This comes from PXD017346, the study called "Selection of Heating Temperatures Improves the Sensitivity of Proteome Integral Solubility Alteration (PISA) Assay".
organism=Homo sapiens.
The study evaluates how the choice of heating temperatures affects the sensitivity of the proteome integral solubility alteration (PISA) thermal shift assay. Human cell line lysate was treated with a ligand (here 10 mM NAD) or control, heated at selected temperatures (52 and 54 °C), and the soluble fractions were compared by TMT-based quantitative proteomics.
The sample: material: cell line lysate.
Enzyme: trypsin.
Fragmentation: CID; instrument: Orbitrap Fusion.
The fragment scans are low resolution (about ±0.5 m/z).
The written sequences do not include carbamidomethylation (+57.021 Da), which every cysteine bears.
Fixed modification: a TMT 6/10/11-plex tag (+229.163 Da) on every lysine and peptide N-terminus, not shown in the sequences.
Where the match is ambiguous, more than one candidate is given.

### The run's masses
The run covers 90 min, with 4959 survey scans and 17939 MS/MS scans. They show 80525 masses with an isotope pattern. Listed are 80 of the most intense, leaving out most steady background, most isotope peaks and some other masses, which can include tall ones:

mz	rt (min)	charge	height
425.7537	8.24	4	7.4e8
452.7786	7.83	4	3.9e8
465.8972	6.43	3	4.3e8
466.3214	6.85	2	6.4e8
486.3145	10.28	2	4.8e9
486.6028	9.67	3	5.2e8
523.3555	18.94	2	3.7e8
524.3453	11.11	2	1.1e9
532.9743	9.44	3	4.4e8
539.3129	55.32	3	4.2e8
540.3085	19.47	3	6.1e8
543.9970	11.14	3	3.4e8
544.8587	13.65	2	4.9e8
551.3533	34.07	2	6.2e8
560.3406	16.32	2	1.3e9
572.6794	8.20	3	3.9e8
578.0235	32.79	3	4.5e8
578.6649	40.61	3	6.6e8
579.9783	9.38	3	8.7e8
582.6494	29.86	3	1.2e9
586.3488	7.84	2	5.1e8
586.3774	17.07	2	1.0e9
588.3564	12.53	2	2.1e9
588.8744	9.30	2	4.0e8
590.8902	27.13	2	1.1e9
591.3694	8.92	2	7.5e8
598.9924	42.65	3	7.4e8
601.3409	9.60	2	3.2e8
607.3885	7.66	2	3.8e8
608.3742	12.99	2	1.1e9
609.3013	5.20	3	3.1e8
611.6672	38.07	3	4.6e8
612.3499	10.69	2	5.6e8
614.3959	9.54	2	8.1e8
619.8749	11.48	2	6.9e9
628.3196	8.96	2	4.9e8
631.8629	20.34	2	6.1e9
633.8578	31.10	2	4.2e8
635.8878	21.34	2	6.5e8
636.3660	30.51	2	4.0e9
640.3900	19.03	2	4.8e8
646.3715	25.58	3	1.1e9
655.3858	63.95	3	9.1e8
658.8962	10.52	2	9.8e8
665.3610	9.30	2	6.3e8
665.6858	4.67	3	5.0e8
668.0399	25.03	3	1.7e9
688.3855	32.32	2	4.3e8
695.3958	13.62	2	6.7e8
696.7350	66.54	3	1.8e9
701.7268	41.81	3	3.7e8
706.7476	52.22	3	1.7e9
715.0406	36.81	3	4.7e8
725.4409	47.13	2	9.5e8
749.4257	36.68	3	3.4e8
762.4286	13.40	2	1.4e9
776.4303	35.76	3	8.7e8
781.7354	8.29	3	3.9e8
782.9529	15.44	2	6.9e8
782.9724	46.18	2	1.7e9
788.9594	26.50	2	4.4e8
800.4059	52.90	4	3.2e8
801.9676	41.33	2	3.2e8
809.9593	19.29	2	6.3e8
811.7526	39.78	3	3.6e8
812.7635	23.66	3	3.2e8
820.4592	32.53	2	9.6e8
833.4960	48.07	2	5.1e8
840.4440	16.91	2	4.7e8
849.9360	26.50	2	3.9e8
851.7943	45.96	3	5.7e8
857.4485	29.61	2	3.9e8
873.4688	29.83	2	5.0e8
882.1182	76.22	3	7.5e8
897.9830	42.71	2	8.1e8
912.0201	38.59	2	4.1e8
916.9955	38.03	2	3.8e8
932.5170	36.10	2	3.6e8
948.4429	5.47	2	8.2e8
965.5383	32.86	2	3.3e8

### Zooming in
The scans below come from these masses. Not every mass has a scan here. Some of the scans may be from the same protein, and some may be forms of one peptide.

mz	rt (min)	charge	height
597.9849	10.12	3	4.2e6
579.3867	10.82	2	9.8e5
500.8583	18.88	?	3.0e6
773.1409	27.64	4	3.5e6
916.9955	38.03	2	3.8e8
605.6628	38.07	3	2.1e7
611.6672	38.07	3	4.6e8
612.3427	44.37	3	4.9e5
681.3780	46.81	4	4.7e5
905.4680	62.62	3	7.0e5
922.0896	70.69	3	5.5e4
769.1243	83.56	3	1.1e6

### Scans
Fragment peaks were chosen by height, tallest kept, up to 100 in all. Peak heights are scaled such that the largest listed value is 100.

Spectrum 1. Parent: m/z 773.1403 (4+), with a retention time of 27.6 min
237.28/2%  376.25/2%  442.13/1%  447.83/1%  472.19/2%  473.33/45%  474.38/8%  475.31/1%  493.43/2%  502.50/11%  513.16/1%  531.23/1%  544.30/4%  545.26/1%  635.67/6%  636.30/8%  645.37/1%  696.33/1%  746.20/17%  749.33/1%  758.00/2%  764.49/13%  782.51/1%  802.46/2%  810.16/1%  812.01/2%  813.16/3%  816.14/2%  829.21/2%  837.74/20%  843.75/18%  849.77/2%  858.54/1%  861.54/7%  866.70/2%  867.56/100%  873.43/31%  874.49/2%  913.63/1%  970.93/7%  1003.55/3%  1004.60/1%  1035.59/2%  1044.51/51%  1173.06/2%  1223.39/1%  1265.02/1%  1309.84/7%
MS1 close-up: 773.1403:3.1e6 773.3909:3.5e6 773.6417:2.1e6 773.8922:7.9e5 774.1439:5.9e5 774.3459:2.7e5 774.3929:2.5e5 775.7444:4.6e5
Likeliest peptide: PREPFDLGEPEQSNGGFPCTTAPK - confident, 99%
Protein: Endophilin-A2 (SH3GL1, Q99961)
Annotation: 473.33 = y2; 502.50 = y7++; 474.38 = y2 13C; 636.30 = b9++; 970.93 = b16++; 544.30 = y3; 813.16 = b12++; 376.25 = y1; 545.26 = y3 13C

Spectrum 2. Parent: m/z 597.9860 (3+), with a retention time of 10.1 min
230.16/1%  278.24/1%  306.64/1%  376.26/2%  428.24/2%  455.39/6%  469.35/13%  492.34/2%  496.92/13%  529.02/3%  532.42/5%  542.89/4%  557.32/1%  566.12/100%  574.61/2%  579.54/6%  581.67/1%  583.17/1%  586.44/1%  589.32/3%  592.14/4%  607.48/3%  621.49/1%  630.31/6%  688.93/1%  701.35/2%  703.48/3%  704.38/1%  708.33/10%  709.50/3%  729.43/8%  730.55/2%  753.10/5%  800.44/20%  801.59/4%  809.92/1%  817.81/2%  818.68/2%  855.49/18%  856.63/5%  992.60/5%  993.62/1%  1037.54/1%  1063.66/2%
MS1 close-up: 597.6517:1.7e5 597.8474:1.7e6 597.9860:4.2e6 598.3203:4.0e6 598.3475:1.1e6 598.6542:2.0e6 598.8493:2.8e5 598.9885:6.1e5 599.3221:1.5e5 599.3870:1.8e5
Likeliest peptide: QNTGVAHFEYQIR - confident, 99%
Protein: Protein jagged-1 (JAG1, P78504)
Annotation: 800.44 = b6; 855.49 = y6; 469.35 = b7++; 496.92 = y7++; 708.33 = y5; 729.43 = b5; 579.54 = y4; 630.31 = b4; 455.39 = b2-NH3; 856.63 = y6 13C; 753.10 = b11++; 532.42 = y8++; 992.60 = y7; 542.89 = b8++; 592.14 = precursor-H2O+++; 801.59 = b6 13C; 607.48 = b9++; 709.50 = y5 13C; 730.55 = b5 13C; 993.62 = y7 13C

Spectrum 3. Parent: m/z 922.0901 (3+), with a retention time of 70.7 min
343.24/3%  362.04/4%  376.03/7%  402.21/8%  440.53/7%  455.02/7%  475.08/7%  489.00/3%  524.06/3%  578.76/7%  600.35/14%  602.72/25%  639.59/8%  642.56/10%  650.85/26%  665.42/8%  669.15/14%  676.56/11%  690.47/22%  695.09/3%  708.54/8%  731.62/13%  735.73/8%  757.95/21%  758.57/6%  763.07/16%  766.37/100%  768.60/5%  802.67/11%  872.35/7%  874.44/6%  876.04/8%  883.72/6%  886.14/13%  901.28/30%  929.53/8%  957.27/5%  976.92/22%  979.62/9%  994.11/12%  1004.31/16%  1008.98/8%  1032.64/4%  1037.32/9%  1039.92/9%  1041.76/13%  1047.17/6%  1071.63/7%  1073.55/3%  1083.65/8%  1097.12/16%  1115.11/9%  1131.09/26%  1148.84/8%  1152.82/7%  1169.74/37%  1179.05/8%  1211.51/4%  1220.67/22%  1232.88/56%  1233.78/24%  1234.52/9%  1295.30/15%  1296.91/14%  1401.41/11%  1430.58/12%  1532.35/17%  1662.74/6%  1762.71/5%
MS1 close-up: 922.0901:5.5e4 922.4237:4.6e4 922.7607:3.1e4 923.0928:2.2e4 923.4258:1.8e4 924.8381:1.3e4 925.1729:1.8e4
Likeliest peptide: unassigned

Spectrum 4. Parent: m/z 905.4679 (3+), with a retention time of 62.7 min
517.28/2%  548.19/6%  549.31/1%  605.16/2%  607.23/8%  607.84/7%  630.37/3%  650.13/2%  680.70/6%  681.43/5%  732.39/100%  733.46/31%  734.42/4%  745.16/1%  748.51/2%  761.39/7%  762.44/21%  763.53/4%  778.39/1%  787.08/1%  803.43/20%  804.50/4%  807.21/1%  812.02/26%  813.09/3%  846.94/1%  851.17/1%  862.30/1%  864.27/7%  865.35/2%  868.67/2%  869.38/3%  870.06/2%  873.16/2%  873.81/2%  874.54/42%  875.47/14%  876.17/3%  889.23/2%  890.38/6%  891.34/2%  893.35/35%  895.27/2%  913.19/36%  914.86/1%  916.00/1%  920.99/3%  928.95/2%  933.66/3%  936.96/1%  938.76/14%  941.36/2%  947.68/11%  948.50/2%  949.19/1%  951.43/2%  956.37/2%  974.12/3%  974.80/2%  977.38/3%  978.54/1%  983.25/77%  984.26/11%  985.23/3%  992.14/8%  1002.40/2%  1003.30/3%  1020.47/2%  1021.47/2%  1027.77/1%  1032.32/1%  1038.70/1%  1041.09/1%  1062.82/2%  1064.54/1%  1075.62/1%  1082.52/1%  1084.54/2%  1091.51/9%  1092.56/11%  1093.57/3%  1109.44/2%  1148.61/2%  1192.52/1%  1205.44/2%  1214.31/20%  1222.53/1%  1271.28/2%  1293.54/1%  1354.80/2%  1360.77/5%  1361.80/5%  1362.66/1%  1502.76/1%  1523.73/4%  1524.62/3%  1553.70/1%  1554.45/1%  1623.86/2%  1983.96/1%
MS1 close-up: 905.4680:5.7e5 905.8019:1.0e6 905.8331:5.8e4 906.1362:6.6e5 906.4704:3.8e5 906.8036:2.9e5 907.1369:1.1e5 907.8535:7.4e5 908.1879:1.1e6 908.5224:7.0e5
Likeliest peptide: MGVLMLPGNAFYVDSSAPSPYLR - confident, 99%
Protein: Kynurenine/alpha-aminoadipate aminotransferase, mitochondrial (AADAT, Q8N5Z0)
Annotation: 732.39 = y6; 983.25 = b17-H2O++; 874.54 = b6; 913.19 = b15++; 733.46 = y6 13C; 812.02 = b13++; 762.44 = b12++; 803.43 = y7; 1214.31 = b21++; 875.47 = b6 13C; 947.68 = b16-H2O++; 1092.56 = y10; 1091.51 = y20-NH3++; 992.14 = b17++; 761.39 = b5; 548.19 = y4; 890.38 = y8; 1361.80 = b11 13C; 1360.77 = b11; 804.50 = y7 13C; 1523.73 = b12; 1093.57 = y10 13C; 630.37 = b4; 869.38 = b14++; 920.99 = y17++; 1524.62 = b12 13C; 891.34 = y8 13C; 549.31 = y4 13C

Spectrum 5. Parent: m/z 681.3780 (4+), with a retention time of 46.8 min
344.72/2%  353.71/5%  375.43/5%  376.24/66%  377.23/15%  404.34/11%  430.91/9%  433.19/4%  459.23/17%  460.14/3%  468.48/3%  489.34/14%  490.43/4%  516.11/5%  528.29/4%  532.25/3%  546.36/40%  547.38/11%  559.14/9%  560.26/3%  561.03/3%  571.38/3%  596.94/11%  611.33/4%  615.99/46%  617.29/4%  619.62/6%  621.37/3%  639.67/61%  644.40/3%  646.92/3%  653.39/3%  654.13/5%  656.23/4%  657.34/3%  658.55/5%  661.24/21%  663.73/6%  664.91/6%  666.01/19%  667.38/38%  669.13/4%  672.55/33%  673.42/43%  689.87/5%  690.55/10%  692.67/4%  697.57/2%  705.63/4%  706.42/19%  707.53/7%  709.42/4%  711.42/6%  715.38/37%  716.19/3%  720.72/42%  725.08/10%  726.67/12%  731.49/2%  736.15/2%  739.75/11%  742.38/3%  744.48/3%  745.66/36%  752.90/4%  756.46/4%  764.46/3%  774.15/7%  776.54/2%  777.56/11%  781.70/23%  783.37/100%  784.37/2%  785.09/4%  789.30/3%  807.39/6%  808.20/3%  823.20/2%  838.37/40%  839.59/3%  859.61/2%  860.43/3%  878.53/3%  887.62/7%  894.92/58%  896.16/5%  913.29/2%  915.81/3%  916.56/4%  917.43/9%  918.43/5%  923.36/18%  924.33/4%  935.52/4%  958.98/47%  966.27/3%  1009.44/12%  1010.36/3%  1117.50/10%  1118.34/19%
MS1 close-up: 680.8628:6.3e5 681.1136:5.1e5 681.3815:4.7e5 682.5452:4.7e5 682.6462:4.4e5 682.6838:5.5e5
Likeliest peptide: TVM(+15.99)VGDRLDTDILLGATCGLK - confident, 99%
Protein: Glycerol-3-phosphate phosphatase (PGP, A6NDG6)
Annotation: 376.24 = y1; 894.92 = b14++; 958.98 = b16++; 838.37 = b13++; 546.36 = y3; 667.38 = b10++; 715.38 = b5-H2O; 745.66 = y12++; 781.70 = b12++; 706.42 = y4; 923.36 = b15++; 377.23 = y1 13C; 489.34 = y2; 1009.44 = b17++; 547.38 = y3 13C; 404.34 = y5++; 725.08 = b11++; 1117.50 = b8 or b19++; 917.43 = y7-H2O; 707.53 = y4 13C; 807.39 = y5; 918.43 = y7-H2O 13C; 935.52 = y7; 490.43 = y2 13C; 716.19 = b5-H2O 13C; 878.53 = y6; 808.20 = y5 13C

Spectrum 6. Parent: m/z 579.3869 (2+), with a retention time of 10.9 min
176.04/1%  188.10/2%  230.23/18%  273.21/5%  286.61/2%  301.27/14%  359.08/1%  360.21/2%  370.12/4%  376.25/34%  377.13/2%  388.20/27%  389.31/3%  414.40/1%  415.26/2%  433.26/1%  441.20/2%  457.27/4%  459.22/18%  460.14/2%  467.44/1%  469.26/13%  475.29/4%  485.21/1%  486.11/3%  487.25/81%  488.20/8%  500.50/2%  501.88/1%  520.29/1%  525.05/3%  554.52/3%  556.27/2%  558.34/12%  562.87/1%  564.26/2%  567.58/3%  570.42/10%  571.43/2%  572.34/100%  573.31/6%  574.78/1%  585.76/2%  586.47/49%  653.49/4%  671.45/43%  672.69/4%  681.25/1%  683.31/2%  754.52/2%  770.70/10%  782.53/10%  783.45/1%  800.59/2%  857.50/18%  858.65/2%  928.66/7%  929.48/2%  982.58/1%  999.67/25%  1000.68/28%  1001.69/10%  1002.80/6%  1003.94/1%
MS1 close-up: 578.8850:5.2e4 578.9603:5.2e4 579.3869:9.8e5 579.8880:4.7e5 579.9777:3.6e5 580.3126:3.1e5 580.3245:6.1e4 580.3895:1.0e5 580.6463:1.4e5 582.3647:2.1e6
Likeliest peptide: ASVVPVK - confident, 99%
Protein: Isoform 2 of ATP synthase F(0) complex subunit f, mitochondrial (ATP5MF, P56134-2)
Annotation: 572.34 = y3; 487.25 = b3; 586.47 = b4; 671.45 = y4; 376.25 = y1; 388.20 = b2; 459.22 = a3; 857.50 = y6; 301.27 = b1; 469.26 = b3-H2O; 558.34 = a4; 770.70 = y5; 570.42 = precursor-H2O++; 782.53 = b6; 488.20 = b3 13C; 573.31 = y3 13C; 273.21 = a1; 457.27 = y2-H2O; 653.49 = y4-H2O; 475.29 = y2; 370.12 = b2-H2O; 389.31 = b2 13C; 360.21 = a2; 683.31 = b5; 858.65 = y6 13C; 377.13 = y1 13C; 783.45 = b6 13C

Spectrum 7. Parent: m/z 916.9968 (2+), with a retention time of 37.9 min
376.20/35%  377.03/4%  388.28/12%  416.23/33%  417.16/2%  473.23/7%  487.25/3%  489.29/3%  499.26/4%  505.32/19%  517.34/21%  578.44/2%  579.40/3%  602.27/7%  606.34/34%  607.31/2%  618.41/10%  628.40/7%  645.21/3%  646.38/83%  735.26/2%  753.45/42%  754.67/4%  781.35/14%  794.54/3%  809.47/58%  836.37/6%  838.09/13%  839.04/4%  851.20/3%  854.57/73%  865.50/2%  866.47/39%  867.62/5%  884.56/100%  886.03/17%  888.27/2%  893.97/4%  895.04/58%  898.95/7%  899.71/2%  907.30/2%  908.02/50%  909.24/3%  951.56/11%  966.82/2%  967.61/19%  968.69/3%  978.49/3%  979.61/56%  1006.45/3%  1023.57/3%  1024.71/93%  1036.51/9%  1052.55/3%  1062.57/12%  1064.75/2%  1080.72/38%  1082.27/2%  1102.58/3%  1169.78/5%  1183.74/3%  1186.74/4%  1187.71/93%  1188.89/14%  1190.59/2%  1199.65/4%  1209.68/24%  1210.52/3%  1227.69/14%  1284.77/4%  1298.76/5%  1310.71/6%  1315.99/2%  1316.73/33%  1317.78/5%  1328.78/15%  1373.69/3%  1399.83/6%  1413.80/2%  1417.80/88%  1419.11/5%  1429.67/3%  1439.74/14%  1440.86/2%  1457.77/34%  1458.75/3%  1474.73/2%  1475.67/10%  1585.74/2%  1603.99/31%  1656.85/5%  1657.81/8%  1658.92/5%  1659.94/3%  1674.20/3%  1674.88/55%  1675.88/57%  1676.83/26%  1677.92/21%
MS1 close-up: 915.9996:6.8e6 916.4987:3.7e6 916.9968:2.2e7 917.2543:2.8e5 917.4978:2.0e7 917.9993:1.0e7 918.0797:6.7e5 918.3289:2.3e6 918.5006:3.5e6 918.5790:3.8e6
Likeliest peptide: WTEYGLTFTEK - confident, 99%
Protein: Non-selective voltage-gated ion channel VDAC1 (VDAC1, P21796)
Annotation: 1187.71 = y8; 1024.71 = y7; 1417.80 = y10; 646.38 = b3; 854.57 = y5; 809.47 = b4; 979.61 = b6; 908.02 = precursor-H2O++; 753.45 = y4; 866.47 = b5; 1080.72 = b7; 376.20 = y1; 1457.77 = b10; 606.34 = y3; 1316.73 = y9; 416.23 = b1; 1209.68 = b8-H2O; 517.34 = b2; 967.61 = y6; 505.32 = y2; 1328.78 = b9; 781.35 = a4; 1439.74 = b10-H2O; 1188.89 = y8 13C; 1227.69 = b8; 1062.57 = b7-H2O; 388.28 = a1; 951.56 = a6; 618.41 = a3; 628.40 = b3-H2O; 1399.83 = y10-H2O; 1310.71 = b9-H2O; 1298.76 = y9-H2O; 1317.78 = y9 13C; 867.62 = b5 13C; 1169.78 = y8-H2O; 499.26 = b2-H2O; 377.03 = y1 13C; 1199.65 = a8; 1210.52 = b8-H2O 13C; 1458.75 = b10 13C; 968.69 = y6 13C; 489.29 = a2; 607.31 = y3 13C; 1440.86 = b10-H2O 13C; 417.16 = b1 13C

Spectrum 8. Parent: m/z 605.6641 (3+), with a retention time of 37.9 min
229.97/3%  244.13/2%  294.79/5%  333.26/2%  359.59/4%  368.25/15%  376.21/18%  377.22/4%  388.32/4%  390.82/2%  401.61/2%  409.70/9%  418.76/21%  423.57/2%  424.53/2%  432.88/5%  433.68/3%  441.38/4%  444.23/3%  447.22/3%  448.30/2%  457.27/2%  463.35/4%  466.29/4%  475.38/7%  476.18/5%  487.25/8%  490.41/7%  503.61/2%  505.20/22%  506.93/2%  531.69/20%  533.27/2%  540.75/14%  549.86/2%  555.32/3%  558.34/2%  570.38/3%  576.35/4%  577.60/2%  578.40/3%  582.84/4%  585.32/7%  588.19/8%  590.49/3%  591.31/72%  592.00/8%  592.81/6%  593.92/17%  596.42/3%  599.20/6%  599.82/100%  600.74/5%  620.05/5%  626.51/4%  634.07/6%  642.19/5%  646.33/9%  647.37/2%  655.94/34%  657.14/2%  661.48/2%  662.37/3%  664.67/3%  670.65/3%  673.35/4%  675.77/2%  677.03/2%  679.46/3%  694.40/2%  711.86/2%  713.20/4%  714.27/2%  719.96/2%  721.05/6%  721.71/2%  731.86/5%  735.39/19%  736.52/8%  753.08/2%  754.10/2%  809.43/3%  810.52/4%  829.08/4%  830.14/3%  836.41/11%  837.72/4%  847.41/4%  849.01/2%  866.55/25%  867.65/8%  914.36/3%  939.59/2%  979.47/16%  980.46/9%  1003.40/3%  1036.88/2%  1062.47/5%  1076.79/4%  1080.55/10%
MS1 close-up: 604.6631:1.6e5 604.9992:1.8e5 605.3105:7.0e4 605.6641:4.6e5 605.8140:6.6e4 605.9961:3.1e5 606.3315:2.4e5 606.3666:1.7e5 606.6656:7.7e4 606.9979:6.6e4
Against scan 7, the neutral mass is about 18.01 Da lighter. The peaks in common include that scan's b3, b4, b6, b7, y1 and y2. Shifted by that mass: that scan's y3 to 588.19, y4 to 735.39, y5 to 836.41.
Likeliest peptide: WTEYGLTFT(-18.01)EK - probable, 85% / anything else - unlikely, 15%
Protein: Non-selective voltage-gated ion channel VDAC1 (VDAC1, P21796)
Annotation: 599.82 = precursor-H2O+++; 655.94 = b9++; 505.20 = y2; 418.76 = y5++; 531.69 = b7-H2O++; 735.39 = y4; 376.21 = y1; 979.47 = b6; 368.25 = y4++; 540.75 = b7++; 836.41 = y5; 1080.55 = b7; 409.70 = y5-H2O++; 646.33 = b3; 980.46 = b6 13C; 736.52 = y4 13C; 487.25 = y2-H2O; 588.19 = y3; 585.32 = y8++; 377.22 = y1 13C; 809.43 = b4; 647.37 = b3 13C

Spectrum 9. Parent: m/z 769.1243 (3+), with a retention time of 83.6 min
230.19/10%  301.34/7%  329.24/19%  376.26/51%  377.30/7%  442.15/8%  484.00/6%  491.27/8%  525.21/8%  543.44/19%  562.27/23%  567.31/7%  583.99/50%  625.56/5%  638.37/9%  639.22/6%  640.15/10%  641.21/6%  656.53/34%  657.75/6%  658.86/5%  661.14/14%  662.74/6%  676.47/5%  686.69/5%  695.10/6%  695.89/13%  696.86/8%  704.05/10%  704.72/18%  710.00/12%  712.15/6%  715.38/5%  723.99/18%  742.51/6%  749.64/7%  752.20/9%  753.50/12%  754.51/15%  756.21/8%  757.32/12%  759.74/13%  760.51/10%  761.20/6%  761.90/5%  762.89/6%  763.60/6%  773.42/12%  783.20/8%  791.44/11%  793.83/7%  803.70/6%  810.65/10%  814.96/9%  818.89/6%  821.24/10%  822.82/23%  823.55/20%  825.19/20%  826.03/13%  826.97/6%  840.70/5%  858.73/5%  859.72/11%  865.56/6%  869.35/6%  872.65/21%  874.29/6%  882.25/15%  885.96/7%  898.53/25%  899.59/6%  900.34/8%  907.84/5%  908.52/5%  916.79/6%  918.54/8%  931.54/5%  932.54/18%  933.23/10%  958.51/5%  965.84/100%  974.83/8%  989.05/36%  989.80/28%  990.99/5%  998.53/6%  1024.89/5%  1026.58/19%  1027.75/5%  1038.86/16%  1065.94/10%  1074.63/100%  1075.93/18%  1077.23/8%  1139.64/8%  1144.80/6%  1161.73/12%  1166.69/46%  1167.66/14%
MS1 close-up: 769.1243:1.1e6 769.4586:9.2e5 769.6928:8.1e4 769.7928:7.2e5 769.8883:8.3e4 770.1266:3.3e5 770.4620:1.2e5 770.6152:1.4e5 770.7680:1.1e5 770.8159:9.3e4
Likeliest peptide: no peptide assigned

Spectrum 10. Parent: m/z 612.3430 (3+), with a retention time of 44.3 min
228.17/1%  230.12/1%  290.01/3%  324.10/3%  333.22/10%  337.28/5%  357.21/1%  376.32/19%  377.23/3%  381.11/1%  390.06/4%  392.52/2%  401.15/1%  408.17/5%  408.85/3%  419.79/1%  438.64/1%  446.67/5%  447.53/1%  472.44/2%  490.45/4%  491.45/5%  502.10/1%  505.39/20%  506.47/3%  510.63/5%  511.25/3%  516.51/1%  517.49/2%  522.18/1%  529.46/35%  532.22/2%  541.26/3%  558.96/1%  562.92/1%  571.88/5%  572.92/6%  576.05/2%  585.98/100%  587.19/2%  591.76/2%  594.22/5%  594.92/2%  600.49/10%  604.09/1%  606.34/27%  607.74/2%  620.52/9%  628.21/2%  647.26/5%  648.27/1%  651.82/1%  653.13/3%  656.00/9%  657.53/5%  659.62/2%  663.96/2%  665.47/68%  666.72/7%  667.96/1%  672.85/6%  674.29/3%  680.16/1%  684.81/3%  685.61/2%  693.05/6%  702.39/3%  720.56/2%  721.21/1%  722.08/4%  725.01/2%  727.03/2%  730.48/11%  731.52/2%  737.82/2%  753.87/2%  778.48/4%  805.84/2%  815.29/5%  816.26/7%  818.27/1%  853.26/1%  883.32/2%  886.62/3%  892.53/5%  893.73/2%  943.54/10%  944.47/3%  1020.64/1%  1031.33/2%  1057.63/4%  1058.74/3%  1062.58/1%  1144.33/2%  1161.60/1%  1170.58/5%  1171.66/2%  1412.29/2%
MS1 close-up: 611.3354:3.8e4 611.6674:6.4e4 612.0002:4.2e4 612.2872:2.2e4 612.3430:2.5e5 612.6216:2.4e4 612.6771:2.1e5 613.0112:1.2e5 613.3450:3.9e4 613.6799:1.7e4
Likeliest peptide: FIDPLQNLCEK - confident, 99%
Protein: Endophilin-A2 (SH3GL1, Q99961)
Annotation: 585.98 = b8++; 665.47 = y3; 529.46 = b7++; 606.34 = precursor-H2O+++; 505.39 = y2; 376.32 = y1; 333.22 = y3++; 943.54 = b6; 1170.58 = b8; 892.53 = y5; 778.48 = y4; 490.45 = b2; 1057.63 = b7; 506.47 = y2 13C; 702.39 = b4; 944.47 = b6 13C; 1171.66 = b8 13C

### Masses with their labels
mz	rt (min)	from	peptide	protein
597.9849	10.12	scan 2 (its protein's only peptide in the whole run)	QNTGVAHFEYQIR	JAG1 (rests on one peptide)
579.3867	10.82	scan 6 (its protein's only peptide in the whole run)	ASVVPVK	ATP5MF (rests on one peptide)
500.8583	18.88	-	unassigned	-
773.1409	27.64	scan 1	PREPFDLGEPEQSNGGFPCTTAPK	SH3GL1
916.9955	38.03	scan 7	WTEYGLTFTEK	VDAC1
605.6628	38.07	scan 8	WTEYGLTFT(-18.01)EK	VDAC1
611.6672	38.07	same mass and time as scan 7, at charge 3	WTEYGLTFTEK	VDAC1
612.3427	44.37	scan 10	FIDPLQNLCEK	SH3GL1
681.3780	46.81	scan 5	TVM(+15.99)VGDRLDTDILLGATCGLK	PGP
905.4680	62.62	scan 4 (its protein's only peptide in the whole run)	MGVLMLPGNAFYVDSSAPSPYLR	AADAT (rests on one peptide)
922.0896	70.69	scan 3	unassigned	-
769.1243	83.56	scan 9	unassigned	-

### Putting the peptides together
- Scans 1 and 10: 2 peptides of Endophilin-A2 (SH3GL1, Q99961). These scans cover residues 139-149 and 259-282 of its 368 residues.